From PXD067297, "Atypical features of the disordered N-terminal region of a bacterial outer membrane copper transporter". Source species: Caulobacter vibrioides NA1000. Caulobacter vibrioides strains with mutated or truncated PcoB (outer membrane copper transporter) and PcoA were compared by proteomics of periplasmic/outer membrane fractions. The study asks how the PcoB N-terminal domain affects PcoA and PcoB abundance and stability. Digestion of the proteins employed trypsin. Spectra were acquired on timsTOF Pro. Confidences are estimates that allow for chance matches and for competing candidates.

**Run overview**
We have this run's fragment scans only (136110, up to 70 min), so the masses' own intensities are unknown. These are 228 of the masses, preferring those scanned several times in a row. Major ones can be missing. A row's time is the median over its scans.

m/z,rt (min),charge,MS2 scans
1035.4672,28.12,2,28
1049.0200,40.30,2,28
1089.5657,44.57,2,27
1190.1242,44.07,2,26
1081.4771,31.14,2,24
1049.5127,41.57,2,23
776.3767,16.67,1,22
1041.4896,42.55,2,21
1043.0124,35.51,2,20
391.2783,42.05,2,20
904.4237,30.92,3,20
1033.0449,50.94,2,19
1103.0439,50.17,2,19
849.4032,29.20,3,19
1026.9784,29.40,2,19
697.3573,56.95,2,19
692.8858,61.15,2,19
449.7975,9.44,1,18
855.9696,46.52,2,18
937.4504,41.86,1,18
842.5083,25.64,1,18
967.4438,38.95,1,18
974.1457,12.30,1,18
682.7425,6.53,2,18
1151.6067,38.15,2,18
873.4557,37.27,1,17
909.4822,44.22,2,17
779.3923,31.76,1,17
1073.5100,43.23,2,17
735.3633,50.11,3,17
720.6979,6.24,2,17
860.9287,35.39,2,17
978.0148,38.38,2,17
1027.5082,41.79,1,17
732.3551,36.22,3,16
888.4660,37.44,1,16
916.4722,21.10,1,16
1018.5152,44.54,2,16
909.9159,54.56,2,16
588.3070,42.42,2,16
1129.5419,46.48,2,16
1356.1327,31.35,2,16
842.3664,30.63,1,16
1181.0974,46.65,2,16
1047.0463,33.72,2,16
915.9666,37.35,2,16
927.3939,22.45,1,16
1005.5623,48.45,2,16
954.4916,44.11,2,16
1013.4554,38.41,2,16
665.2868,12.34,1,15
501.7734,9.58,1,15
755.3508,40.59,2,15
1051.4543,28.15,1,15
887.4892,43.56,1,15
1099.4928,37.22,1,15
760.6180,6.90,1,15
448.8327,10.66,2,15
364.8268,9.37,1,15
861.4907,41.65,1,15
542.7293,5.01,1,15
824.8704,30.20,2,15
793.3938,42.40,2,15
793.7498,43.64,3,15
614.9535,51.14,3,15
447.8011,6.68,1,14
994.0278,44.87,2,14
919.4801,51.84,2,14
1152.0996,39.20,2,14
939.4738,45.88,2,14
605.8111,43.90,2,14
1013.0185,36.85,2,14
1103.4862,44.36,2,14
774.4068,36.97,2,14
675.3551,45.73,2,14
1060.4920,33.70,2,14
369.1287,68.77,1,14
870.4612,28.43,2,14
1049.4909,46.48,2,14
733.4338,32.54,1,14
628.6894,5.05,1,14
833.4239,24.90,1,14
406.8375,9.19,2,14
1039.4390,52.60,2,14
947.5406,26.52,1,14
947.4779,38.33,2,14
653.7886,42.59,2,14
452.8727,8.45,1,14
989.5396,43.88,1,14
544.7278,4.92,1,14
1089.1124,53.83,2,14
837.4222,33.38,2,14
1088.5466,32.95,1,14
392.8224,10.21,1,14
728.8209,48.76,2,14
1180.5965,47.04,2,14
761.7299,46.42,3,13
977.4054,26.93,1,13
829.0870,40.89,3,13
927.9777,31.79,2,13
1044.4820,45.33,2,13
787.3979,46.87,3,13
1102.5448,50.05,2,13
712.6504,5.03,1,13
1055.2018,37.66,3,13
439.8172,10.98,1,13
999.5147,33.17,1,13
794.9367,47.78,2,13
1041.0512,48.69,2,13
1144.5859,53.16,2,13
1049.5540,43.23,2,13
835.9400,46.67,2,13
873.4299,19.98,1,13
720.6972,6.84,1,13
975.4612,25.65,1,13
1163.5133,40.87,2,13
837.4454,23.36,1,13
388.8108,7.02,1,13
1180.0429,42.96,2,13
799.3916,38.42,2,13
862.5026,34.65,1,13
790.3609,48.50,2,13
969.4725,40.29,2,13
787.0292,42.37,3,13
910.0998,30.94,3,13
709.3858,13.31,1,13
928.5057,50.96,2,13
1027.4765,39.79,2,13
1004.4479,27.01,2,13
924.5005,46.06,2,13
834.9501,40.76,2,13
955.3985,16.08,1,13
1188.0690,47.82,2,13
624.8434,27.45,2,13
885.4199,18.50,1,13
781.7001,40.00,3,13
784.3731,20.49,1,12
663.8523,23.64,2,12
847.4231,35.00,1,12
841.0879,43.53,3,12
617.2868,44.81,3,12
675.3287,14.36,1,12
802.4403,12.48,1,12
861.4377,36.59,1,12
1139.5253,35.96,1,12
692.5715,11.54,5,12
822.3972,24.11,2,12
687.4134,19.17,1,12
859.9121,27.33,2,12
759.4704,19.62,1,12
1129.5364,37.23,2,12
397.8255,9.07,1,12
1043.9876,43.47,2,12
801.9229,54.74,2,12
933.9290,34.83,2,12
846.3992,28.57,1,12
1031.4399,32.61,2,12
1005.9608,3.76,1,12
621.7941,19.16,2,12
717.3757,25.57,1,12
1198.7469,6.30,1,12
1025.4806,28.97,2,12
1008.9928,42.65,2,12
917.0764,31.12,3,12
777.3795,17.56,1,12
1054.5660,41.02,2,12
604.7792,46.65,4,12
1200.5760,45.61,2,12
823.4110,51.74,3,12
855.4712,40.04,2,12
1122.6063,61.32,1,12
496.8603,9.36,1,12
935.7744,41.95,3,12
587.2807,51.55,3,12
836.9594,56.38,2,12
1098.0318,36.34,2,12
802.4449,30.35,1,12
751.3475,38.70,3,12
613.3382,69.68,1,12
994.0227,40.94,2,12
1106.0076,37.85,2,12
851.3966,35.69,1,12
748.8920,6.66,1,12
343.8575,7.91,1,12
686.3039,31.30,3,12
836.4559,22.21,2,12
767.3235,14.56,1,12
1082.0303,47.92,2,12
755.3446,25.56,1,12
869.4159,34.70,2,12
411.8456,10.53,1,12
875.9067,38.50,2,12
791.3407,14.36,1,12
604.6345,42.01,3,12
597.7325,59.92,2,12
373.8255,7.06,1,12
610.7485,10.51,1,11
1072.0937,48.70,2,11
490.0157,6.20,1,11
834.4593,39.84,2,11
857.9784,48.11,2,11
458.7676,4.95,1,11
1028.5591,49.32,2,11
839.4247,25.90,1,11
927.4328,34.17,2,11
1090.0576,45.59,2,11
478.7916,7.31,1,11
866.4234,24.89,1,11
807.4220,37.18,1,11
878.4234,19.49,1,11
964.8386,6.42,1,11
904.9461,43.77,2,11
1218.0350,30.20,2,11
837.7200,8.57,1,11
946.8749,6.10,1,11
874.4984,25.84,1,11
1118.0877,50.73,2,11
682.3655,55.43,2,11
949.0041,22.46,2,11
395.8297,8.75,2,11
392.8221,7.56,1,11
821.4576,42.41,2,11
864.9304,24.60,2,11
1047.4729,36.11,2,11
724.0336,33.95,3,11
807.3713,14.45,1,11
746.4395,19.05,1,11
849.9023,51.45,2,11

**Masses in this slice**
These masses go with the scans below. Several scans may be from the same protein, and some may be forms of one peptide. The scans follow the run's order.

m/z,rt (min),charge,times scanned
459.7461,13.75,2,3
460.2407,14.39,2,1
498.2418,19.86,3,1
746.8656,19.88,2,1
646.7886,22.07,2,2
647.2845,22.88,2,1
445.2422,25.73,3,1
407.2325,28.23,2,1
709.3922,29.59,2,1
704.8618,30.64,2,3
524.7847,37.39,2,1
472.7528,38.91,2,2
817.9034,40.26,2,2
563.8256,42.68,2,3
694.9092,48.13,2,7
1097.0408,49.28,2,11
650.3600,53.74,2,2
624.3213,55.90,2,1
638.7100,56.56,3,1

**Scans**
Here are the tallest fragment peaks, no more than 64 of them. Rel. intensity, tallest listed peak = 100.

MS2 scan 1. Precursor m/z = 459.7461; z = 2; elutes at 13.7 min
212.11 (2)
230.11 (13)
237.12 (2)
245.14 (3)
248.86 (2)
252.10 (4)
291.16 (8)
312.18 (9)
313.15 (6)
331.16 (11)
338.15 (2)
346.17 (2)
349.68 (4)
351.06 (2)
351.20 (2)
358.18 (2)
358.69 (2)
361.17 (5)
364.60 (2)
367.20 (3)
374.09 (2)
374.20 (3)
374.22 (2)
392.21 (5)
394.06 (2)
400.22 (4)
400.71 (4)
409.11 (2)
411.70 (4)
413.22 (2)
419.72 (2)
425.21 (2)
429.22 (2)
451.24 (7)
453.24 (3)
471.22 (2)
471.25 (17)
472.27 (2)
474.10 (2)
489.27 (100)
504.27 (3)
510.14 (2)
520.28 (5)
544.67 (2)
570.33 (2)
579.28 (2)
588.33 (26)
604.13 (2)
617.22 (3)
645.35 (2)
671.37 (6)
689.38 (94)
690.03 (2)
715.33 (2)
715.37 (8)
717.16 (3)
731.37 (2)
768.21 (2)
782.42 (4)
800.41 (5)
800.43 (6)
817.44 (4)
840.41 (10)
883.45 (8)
What each peak is: 230.11 -> b2 | 245.14 -> y5++ | 291.16 -> y3 | 313.15 -> b3-H2O | 331.16 -> b3 | 374.20 -> y4-H2O | 392.21 -> y4 | 400.22 -> y8-H2O++ | 400.71 -> y8-NH3++ | 471.25 -> y5-H2O | 489.27 -> y5 | 570.33 -> y6-H2O | 588.33 -> y6 | 671.37 -> y7-H2O | 689.38 -> y7 | 800.41 -> y8-NH3 | 817.44 -> y8
Putative peptide: TQTVPTSGK (confidence 0.99)

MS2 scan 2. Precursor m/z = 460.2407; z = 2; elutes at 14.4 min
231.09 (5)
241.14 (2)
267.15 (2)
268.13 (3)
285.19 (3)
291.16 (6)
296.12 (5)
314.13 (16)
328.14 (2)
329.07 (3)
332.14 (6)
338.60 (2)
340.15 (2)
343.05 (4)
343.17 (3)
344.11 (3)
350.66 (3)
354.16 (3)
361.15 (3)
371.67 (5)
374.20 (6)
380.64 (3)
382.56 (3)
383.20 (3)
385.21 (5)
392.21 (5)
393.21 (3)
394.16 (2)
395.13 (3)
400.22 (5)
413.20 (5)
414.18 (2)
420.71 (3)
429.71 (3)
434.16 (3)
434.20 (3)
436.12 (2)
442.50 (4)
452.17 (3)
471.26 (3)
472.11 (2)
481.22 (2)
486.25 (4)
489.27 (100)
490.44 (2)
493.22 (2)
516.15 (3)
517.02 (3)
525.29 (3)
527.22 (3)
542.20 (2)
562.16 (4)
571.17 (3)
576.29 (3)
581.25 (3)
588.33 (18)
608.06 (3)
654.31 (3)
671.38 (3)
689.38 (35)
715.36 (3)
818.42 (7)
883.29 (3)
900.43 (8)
Compared with scan 1, this peptide measures about 0.99 Da heavier. Shared peaks include that scan's y3, y4, y5, y6 and y7. Shifted by that mass: scan 1's b2 to 231.09, b3 to 332.14, y8 to 818.42.
What each peak is: 231.09 -> b2 | 291.16 -> y3 | 314.13 -> b3-H2O | 332.14 -> b3 | 374.20 -> y4-H2O | 385.21 -> int. VPTS | 392.21 -> y4 | 413.20 -> b4-H2O | 414.18 -> b4-NH3 | 471.26 -> y5-H2O | 489.27 -> y5 | 588.33 -> y6 | 671.38 -> y7-H2O | 689.38 -> y7 | 818.42 -> y8
Putative peptide: TQ(deam)TVPTSGK (confidence 0.99)

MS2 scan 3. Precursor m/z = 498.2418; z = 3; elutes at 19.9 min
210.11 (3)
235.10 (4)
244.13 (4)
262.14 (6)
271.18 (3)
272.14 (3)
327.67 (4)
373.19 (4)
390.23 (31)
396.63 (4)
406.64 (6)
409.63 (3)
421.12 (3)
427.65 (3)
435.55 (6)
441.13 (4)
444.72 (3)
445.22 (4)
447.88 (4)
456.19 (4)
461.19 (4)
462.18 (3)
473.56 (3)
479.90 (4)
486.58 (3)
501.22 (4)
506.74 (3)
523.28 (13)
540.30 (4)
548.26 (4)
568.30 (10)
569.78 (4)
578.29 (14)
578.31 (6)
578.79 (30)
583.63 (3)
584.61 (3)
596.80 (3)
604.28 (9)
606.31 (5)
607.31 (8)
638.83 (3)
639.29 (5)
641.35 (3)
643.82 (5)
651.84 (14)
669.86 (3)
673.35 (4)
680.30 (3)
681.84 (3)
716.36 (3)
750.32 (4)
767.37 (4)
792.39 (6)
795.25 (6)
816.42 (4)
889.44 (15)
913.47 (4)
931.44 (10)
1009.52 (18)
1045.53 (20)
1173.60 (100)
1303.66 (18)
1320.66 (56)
What each peak is: 244.13 -> y2-H2O | 262.14 -> y2 | 390.23 -> y3 | 445.22 -> y7++ | 523.28 -> y8++ | 568.30 -> int. QRPW | 578.31 -> y9-H2O++ | 578.79 -> y9-NH3++ | 604.28 -> b5 | 606.31 -> y5 | 651.84 -> y10-H2O++ | 792.39 -> y6 | 889.44 -> y7 | 1045.53 -> y8 | 1173.60 -> y9 | 1303.66 -> y10-NH3 | 1320.66 -> y10
Putative peptide: GDFQRPWTDKDK (confidence 0.99)

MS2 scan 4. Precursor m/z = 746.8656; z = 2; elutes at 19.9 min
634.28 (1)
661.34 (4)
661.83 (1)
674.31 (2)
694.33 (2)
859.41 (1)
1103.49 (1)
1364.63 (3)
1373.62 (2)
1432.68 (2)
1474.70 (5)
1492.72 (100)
What each peak is: 1103.49 -> b9 | 1492.72 -> precursor
Putative peptide: GDFQRPWTDKDK (confidence 0.55)

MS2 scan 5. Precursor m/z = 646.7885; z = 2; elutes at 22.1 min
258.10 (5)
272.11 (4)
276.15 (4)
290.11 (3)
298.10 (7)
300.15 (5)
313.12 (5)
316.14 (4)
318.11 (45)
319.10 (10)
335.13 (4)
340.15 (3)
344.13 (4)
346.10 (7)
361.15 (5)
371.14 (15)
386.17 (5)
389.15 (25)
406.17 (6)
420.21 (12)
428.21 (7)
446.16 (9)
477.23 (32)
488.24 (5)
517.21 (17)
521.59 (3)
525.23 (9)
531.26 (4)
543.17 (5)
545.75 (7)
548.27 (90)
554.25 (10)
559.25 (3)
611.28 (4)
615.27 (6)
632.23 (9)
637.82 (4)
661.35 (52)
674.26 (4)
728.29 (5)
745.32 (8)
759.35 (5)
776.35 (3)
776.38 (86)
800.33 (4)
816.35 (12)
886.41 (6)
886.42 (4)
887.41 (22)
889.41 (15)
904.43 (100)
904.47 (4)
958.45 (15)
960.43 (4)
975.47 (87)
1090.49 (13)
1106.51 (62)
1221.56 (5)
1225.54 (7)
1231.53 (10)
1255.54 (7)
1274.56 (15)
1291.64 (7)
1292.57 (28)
What each peak is: 276.15 -> y2 | 290.11 -> a3 | 300.15 -> int. DLA | 318.11 -> b3 | 361.15 -> a4 | 371.14 -> b4-H2O | 389.15 -> b4 | 420.21 -> y4 | 428.21 -> int. AQDL | 477.23 -> y5 | 488.24 -> y10++ | 517.21 -> b5 | 548.27 -> y6 | 611.28 -> y12++ | 632.23 -> b6 | 661.35 -> y7 | 728.29 -> b7-NH3 | 745.32 -> b7 | 759.35 -> y8-NH3 | 776.38 -> y8 | 816.35 -> b8 | 886.42 -> y9-H2O | 887.41 -> y9-NH3 | 904.43 -> y9 | 958.45 -> y10-NH3 | 975.47 -> y10 | 1106.51 -> y11 | 1221.56 -> y12 | 1292.57 -> precursor
Putative peptide: ADMAQDLAGGSEK (confidence 0.99)

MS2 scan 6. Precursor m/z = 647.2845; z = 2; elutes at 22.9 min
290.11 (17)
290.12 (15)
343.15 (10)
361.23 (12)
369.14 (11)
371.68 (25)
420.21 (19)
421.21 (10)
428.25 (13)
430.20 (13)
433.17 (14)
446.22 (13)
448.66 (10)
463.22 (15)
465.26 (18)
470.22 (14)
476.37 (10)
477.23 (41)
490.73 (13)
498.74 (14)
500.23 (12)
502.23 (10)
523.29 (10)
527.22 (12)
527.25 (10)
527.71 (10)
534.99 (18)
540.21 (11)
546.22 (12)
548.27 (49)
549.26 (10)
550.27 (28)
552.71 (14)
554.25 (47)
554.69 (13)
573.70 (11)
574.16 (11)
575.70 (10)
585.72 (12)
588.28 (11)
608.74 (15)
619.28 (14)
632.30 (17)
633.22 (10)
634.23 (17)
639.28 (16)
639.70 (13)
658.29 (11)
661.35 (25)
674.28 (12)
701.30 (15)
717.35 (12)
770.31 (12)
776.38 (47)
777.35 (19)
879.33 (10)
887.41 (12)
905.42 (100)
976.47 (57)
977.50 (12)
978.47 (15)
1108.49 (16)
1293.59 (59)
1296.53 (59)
Against scan 5, the neutral mass is about 0.99 Da heavier. Recurring here: that scan's y4, y5, y6, y7 and y8. Shifted by that mass: scan 5's b6 to 633.22, y9 to 905.42, y10 to 976.47.
What each peak is: 290.11 -> a3 | 420.21 -> y4 | 477.23 -> y5 | 548.27 -> y6 | 554.25 -> y11++ | 633.22 -> b6 | 661.35 -> y7 | 776.38 -> y8 | 887.41 -> y9-H2O | 905.42 -> y9 | 976.47 -> y10
Putative peptide: ADMAQ(deam)DLAGGSEK (confidence 0.99)

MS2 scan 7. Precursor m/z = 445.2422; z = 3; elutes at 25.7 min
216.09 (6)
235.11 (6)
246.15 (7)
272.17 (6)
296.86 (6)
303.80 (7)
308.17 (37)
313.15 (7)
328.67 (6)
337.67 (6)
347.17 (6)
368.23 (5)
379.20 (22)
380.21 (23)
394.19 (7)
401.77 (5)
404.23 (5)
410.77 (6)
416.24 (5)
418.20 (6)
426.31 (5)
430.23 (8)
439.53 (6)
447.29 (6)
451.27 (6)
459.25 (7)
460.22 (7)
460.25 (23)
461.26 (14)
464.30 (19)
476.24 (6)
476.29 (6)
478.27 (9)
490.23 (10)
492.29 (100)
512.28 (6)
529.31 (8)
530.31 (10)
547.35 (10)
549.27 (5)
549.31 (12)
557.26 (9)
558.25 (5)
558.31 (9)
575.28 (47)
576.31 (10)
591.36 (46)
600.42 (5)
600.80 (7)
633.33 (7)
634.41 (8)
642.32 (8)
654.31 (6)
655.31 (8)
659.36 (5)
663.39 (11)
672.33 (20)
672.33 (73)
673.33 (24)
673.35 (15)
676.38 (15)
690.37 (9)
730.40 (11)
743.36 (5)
What each peak is: 272.17 -> y2 | 308.17 -> b3 | 379.20 -> b4 | 460.25 -> y4 | 464.30 -> a5 | 492.29 -> b5 | 558.25 -> y5-NH3 | 575.28 -> y5 | 591.36 -> b6 | 654.31 -> y6-H2O | 655.31 -> y6-NH3 | 672.33 -> y6 | 743.36 -> y7
Putative peptide: HGIAIVAPDTSPR (confidence 0.99)

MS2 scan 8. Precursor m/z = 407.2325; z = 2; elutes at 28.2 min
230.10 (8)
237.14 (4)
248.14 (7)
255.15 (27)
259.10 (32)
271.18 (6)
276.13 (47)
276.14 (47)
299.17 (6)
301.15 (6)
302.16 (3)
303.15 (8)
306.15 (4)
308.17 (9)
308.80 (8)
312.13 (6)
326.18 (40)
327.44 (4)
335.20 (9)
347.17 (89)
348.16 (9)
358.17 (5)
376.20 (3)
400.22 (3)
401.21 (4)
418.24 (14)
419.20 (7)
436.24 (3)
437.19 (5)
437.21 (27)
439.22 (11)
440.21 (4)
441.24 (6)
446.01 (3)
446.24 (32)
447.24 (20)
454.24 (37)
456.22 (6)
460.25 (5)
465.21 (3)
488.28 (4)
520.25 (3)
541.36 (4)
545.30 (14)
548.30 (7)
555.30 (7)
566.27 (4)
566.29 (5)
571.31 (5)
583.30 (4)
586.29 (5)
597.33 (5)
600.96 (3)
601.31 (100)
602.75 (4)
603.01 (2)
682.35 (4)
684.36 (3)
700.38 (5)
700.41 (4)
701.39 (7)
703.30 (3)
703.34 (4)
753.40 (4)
What each peak is: 255.15 -> y2 | 301.15 -> y5++ | 326.18 -> y3 | 347.17 -> int. FQA | 437.21 -> y4-NH3 | 446.24 -> int. VFQA | 454.24 -> y4 | 488.28 -> b4 | 601.31 -> y5 | 700.38 -> y6
Putative peptide: LVFQAVH (confidence 0.99)

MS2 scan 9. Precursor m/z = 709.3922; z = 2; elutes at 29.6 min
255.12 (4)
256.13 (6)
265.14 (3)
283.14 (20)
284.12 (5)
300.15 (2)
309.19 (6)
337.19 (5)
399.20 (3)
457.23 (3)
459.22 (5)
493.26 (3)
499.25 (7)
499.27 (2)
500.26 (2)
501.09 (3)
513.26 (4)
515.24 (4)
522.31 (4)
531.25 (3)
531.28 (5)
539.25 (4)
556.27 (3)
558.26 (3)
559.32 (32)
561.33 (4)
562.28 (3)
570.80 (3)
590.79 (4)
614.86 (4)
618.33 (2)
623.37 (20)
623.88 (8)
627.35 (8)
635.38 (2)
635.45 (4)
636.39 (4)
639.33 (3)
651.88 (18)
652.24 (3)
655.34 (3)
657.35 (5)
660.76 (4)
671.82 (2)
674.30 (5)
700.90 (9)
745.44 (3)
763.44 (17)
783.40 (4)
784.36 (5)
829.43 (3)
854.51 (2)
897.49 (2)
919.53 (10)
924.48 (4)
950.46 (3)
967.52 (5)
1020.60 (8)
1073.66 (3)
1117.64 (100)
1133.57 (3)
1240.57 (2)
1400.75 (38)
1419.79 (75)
What each peak is: 256.13 -> int. PTG | 283.14 -> b3-H2O | 284.12 -> b3-NH3 | 499.25 -> b5 | 522.31 -> y4 | 539.25 -> b6-NH3 | 556.27 -> b6 | 559.32 -> y10++ | 614.86 -> y11-NH3++ | 623.37 -> y11++ | 635.38 -> y5 | 651.88 -> y12++ | 655.34 -> b7 | 763.44 -> y6 | 783.40 -> b8 | 919.53 -> y8 | 967.52 -> b10 | 1020.60 -> y9 | 1117.64 -> y10
Putative peptide: DGKPTGVQIAYLR (confidence 0.99)

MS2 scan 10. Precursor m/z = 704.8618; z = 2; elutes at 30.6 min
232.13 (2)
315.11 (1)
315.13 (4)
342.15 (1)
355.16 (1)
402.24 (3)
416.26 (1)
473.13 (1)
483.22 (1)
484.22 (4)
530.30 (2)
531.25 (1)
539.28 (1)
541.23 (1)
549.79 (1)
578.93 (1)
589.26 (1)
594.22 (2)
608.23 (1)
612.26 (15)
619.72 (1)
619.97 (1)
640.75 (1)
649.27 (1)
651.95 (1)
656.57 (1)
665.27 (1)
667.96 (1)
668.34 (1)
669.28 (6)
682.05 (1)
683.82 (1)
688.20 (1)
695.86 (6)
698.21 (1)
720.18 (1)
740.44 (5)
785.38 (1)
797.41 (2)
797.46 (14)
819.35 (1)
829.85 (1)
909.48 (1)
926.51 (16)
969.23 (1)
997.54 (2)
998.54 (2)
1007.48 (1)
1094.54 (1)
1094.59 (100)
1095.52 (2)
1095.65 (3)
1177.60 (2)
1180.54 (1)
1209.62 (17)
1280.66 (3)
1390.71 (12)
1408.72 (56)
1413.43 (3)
What each peak is: 315.13 -> b4 | 402.24 -> y4 | 483.22 -> b6 | 530.30 -> y5 | 539.28 -> y11-NH3++ | 612.26 -> b7 | 669.28 -> b8 | 695.86 -> precursor-H2O++ | 740.44 -> y7 | 797.46 -> y8 | 909.48 -> y9-NH3 | 926.51 -> y9 | 997.54 -> y10 | 1007.48 -> b11 | 1094.59 -> y11 | 1209.62 -> y12 | 1280.66 -> y13 | 1408.72 -> precursor
Putative peptide: GAADPAEGPLQGLGR (confidence 0.99)

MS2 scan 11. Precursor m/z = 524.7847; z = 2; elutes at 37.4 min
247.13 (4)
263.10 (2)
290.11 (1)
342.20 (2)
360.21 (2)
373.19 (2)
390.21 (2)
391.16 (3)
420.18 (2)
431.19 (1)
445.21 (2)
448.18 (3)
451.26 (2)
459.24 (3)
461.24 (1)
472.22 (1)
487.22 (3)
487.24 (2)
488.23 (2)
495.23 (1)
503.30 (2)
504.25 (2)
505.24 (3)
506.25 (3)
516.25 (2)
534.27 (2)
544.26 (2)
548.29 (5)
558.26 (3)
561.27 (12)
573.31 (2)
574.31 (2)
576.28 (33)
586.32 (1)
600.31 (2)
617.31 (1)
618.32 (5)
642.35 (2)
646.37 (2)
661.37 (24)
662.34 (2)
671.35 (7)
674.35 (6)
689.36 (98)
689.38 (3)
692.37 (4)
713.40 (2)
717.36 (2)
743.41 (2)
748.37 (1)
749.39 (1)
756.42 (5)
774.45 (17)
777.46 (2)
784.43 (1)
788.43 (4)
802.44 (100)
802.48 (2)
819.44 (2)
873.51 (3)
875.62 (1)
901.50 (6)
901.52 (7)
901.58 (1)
What each peak is: 247.13 -> y2 | 263.10 -> int. FD | 342.20 -> y3-H2O | 360.21 -> y3 | 373.19 -> b4-NH3 | 390.21 -> b4 | 451.26 -> b9++ | 487.24 -> b5-H2O | 505.24 -> b5 | 558.26 -> b6-H2O | 576.28 -> b6 | 661.37 -> a7 | 671.35 -> b7-H2O | 689.36 -> b7 | 774.45 -> a8 | 784.43 -> b8-H2O | 788.43 -> y7-H2O | 802.44 -> b8 | 873.51 -> a9 | 901.52 -> b9
Putative peptide: KGGFDAIIVE (confidence 0.99)

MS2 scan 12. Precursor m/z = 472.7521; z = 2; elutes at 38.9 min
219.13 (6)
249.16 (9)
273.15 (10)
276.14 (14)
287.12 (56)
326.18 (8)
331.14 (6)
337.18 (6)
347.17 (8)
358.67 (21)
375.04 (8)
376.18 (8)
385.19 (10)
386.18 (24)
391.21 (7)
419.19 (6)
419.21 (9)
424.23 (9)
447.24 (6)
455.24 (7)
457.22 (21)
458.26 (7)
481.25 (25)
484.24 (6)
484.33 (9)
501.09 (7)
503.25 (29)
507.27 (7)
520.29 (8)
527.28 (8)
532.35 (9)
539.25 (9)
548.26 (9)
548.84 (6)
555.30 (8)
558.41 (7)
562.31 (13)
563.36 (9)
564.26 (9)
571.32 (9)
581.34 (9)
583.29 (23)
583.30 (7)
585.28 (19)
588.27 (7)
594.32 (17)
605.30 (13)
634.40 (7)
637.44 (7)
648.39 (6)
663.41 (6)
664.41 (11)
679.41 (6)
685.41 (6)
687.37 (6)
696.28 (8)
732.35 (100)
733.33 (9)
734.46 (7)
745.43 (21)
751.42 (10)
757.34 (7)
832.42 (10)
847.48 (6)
Relative to scan 8, the neutral mass is about 131.04 Da heavier. Moved by the same mass: scan 8's y3 to 457.22 (y4 here), y4 to 585.28 (y5 here), y5 to 732.35 (y6 here).
What each peak is: 287.12 -> y2 | 457.22 -> y4 | 585.28 -> y5 | 732.35 -> y6
Putative peptide: LVFQAVHM (confidence 0.99)

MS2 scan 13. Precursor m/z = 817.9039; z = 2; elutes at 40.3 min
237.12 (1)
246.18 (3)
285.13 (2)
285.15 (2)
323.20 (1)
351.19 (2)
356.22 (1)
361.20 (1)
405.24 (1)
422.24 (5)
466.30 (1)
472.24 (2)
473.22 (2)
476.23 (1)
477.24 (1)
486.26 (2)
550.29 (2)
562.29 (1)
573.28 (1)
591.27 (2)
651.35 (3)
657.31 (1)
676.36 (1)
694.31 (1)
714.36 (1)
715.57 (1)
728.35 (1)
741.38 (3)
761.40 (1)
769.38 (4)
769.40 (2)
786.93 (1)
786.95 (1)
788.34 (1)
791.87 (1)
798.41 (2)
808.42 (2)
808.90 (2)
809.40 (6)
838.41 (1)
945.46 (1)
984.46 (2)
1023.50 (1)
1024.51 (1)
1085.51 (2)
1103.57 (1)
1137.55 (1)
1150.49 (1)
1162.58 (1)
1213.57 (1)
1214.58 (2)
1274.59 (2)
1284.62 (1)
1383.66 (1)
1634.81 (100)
What each peak is: 246.18 -> y2 | 323.20 -> a4 | 351.19 -> b4 | 361.20 -> y3 | 422.24 -> b5 | 476.23 -> y4 | 550.29 -> b6 | 591.27 -> y5 | 651.35 -> b7 | 769.38 -> y14++ | 798.41 -> b8 | 808.90 -> precursor-H2O++ | 809.40 -> precursor-NH3++ | 945.46 -> b9 | 984.46 -> y8 | 1085.51 -> y9 | 1213.57 -> y10 | 1214.58 -> y10 isotope | 1274.59 -> b12 | 1284.62 -> y11 | 1383.66 -> y12 | 1634.81 -> precursor
Putative peptide: PGPVAQTFFVDDDVK (confidence 0.99)

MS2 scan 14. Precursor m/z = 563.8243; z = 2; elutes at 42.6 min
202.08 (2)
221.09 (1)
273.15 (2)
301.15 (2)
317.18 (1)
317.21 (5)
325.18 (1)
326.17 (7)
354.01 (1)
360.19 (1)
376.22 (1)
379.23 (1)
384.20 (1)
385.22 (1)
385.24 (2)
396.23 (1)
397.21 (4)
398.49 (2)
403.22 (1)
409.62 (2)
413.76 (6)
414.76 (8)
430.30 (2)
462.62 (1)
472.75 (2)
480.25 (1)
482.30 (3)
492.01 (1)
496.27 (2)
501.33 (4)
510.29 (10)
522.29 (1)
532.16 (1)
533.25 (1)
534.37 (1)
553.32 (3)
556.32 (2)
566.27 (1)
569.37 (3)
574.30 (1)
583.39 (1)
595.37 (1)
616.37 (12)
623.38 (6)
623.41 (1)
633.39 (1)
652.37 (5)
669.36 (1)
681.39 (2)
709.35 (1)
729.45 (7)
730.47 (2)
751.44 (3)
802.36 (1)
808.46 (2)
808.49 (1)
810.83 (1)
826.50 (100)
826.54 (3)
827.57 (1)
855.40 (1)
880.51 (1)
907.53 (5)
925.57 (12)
What each peak is: 202.08 -> b2 | 273.15 -> a3 | 301.15 -> b3 | 317.21 -> y3 | 326.17 -> int. PLD | 397.21 -> int. PLDA | 413.76 -> y8++ | 430.30 -> y4 | 501.33 -> y5 | 510.29 -> int. PLDAI | 616.37 -> y6 | 729.45 -> y7 | 808.49 -> y8-H2O | 826.50 -> y8 | 925.57 -> y9
Putative peptide: SNVPLDAILGK (confidence 0.99)

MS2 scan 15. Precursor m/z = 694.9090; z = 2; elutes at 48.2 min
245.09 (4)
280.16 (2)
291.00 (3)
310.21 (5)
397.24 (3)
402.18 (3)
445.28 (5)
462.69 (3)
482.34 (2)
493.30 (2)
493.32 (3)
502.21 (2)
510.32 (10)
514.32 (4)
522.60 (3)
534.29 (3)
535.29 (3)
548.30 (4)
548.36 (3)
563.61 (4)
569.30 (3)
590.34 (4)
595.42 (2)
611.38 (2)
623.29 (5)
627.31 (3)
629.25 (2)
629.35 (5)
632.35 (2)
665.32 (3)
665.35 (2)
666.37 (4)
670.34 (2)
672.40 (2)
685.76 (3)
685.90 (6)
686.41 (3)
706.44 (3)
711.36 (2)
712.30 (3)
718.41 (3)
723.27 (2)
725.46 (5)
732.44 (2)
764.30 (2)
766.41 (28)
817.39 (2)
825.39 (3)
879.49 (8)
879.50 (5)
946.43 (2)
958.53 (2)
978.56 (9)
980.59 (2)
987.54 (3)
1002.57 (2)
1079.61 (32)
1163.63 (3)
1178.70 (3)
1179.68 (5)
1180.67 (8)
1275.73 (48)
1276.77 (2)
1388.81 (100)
What each peak is: 310.21 -> b3 | 445.28 -> y5 | 510.32 -> b5 | 611.38 -> int. PVTVLT | 629.35 -> y13-H2O++ | 665.35 -> y7 | 685.90 -> precursor-H2O++ | 686.41 -> precursor-NH3++ | 706.44 -> b7-H2O | 766.41 -> y8 | 879.49 -> y9 | 978.56 -> y10 | 1079.61 -> y11 | 1178.70 -> y12 | 1275.73 -> y13 | 1388.81 -> precursor
Putative peptide: IPVTVLTGYLGAGK (confidence 0.99)

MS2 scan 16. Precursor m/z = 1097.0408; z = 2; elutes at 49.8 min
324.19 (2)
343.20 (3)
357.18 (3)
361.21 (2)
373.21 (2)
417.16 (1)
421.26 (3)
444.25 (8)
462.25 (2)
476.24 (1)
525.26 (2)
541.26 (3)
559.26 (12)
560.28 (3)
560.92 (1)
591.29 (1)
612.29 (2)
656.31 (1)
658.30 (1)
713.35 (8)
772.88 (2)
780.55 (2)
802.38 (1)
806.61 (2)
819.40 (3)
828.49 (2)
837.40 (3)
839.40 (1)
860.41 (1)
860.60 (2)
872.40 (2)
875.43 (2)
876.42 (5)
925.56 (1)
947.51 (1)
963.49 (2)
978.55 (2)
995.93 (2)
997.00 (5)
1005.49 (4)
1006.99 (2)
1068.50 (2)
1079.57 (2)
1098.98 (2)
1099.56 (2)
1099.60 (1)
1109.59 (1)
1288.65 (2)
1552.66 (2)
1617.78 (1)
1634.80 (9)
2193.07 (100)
What each peak is: 343.20 -> y3-H2O | 357.18 -> int. GLAD | 361.21 -> y3 | 373.21 -> b4 | 444.25 -> b5 | 476.24 -> y4 | 541.26 -> b6-H2O | 559.26 -> b6 | 656.31 -> b7 | 713.35 -> b8 | 819.40 -> y7-H2O | 837.40 -> y7 | 875.43 -> y16++ | 1068.50 -> y9-NH3 | 1617.78 -> y15-NH3 | 1634.80 -> y15 | 2193.07 -> precursor
Putative peptide: TTGLADPGPVAQTFFVDDDVK (confidence 0.90)

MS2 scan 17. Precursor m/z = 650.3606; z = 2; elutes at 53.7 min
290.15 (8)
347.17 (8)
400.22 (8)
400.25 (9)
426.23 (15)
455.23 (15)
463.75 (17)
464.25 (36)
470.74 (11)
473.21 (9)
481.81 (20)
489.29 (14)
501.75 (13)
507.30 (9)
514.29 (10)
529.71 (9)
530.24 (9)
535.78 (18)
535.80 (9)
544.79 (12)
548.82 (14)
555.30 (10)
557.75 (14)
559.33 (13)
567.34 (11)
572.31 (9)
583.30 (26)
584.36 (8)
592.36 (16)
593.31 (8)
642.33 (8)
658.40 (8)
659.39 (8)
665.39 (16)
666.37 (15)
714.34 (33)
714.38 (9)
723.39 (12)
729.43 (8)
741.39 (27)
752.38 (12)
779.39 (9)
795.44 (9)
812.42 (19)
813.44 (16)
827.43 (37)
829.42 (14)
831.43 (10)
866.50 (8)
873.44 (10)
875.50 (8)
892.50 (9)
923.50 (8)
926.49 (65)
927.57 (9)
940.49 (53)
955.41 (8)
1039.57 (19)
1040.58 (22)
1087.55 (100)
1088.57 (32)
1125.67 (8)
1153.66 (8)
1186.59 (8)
Relative to scan 12, the neutral mass is about 355.22 Da heavier. Shifted by that mass: that scan's y2 to 642.33 (y5 here), y5 to 940.49 (y8 here), y6 to 1087.55 (y9 here).
What each peak is: 347.17 -> int. FQA | 455.23 -> b8-NH3++ | 463.75 -> b8++ | 535.78 -> y9-NH3++ | 559.33 -> b5 | 642.33 -> y5 | 658.40 -> b6 | 723.39 -> y6-H2O | 741.39 -> y6 | 795.44 -> b7 | 812.42 -> y7 | 926.49 -> b8 | 940.49 -> y8 | 1039.57 -> b9 | 1040.58 -> b9 isotope | 1087.55 -> y9
Putative peptide: LVFQAVHMILE (confidence 0.99)

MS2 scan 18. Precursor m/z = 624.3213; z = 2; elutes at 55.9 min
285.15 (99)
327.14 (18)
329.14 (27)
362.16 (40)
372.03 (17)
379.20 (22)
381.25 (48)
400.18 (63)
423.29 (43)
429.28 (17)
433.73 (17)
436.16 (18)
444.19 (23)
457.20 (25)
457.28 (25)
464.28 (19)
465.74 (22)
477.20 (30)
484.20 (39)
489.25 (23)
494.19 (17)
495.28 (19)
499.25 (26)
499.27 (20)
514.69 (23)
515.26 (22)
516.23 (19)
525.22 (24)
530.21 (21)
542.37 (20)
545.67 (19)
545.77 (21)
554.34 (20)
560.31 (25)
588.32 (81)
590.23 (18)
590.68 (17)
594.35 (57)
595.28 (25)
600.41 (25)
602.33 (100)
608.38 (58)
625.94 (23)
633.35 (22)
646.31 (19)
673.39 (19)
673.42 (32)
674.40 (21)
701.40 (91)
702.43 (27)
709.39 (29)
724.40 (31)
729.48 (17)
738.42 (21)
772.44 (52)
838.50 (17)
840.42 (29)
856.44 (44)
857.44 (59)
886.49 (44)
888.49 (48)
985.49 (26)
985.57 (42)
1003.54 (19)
What each peak is: 362.16 -> y3 | 381.25 -> int. PLVA | 400.18 -> int. ANVD | 457.28 -> int. FPLV | 489.25 -> b4 | 530.21 -> y5-NH3 | 602.33 -> b5 | 646.31 -> y6 | 701.40 -> b6 | 772.44 -> b7 | 856.44 -> y8 | 886.49 -> b8 | 985.49 -> y9-H2O | 985.57 -> b9
Putative peptide: IMFPLVANVDE (confidence 0.99)

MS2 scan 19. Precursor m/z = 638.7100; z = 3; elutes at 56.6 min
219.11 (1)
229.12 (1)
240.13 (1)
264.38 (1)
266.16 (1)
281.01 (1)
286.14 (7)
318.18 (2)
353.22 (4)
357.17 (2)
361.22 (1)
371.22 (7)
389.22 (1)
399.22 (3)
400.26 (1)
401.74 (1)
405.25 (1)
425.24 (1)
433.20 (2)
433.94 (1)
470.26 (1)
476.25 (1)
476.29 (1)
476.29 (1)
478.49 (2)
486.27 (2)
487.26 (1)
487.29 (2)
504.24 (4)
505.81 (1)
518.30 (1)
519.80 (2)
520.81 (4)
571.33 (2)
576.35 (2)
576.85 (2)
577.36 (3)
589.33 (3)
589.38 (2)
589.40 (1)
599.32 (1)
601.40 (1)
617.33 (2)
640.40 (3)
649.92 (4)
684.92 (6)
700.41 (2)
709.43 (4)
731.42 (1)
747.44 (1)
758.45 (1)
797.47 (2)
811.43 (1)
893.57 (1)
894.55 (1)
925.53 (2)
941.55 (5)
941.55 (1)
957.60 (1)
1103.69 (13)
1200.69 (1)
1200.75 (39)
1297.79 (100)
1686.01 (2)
What each peak is: 219.11 -> int. FA | 229.12 -> b2 | 286.14 -> b3 | 318.18 -> int. GLF | 371.22 -> a4 | 389.22 -> int. GLFA | 399.22 -> b4 | 405.25 -> int. PPPL | 476.29 -> int. PPPLA | 599.32 -> b6-H2O | 617.33 -> b6 | 684.92 -> y13++ | 709.43 -> y6 | 758.45 -> y14++ | 811.43 -> b8 | 893.57 -> y8 | 1103.69 -> y10 | 1200.75 -> y11 | 1297.79 -> y12 | 1686.01 -> y16
Putative peptide: LDGLFAPPPLAIAHQLIK (confidence 0.99)

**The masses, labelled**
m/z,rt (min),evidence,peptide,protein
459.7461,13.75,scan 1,TQTVPTSGK,Low-affinity zinc transport protein (A0A0H3C3B1)
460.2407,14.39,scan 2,TQ(deam)TVPTSGK,Low-affinity zinc transport protein (A0A0H3C3B1)
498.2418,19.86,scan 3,GDFQRPWTDKDK,Low-affinity zinc transport protein (A0A0H3C3B1)
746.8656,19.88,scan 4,GDFQRPWTDKDK (uncertain),"Low-affinity zinc transport protein (A0A0H3C3B1), if the peptide is right"
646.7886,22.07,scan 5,ADMAQDLAGGSEK,NAD(+) diphosphatase (A0A0H3C5J2)
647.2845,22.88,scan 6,ADMAQ(deam)DLAGGSEK,NAD(+) diphosphatase (A0A0H3C5J2)
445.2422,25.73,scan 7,HGIAIVAPDTSPR,S-formylglutathione hydrolase (A0A0H3CB24)
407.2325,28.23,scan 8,LVFQAVH,Low-affinity zinc transport protein (A0A0H3C3B1)
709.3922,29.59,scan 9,DGKPTGVQIAYLR,NAD(+) diphosphatase (A0A0H3C5J2)
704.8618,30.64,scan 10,GAADPAEGPLQGLGR,NAD(+) diphosphatase (A0A0H3C5J2)
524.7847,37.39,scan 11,KGGFDAIIVE,Low-affinity zinc transport protein (A0A0H3C3B1)
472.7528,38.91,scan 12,LVFQAVHM,Low-affinity zinc transport protein (A0A0H3C3B1)
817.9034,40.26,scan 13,PGPVAQTFFVDDDVK,Low-affinity zinc transport protein (A0A0H3C3B1)
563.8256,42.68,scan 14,SNVPLDAILGK,Low-affinity zinc transport protein (A0A0H3C3B1)
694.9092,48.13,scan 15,IPVTVLTGYLGAGK,Low-affinity zinc transport protein (A0A0H3C3B1)
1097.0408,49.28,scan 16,TTGLADPGPVAQTFFVDDDVK,Low-affinity zinc transport protein (A0A0H3C3B1)
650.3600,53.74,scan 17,LVFQAVHMILE,Low-affinity zinc transport protein (A0A0H3C3B1)
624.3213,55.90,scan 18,IMFPLVANVDE,ptsP
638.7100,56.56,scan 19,LDGLFAPPPLAIAHQLIK,NAD(+) diphosphatase (A0A0H3C5J2)

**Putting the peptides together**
- Scans 1, 2, 3, 8, 11, 12, 13, 14, 15, 16 and 17: 10 peptides of Low-affinity zinc transport protein (CCNA_00323, A0A0H3C3B1). These scans cover residues 2-24, 91-121, 193-203 and 317-339 of its 365 residues. Scan 4 may belong here too.
- Scans 5, 6, 9, 10 and 19: 4 peptides of NAD(+) diphosphatase (CCNA_00267, A0A0H3C5J2). These scans cover residues 56-81, 100-114 and 290-307 of its 313 residues.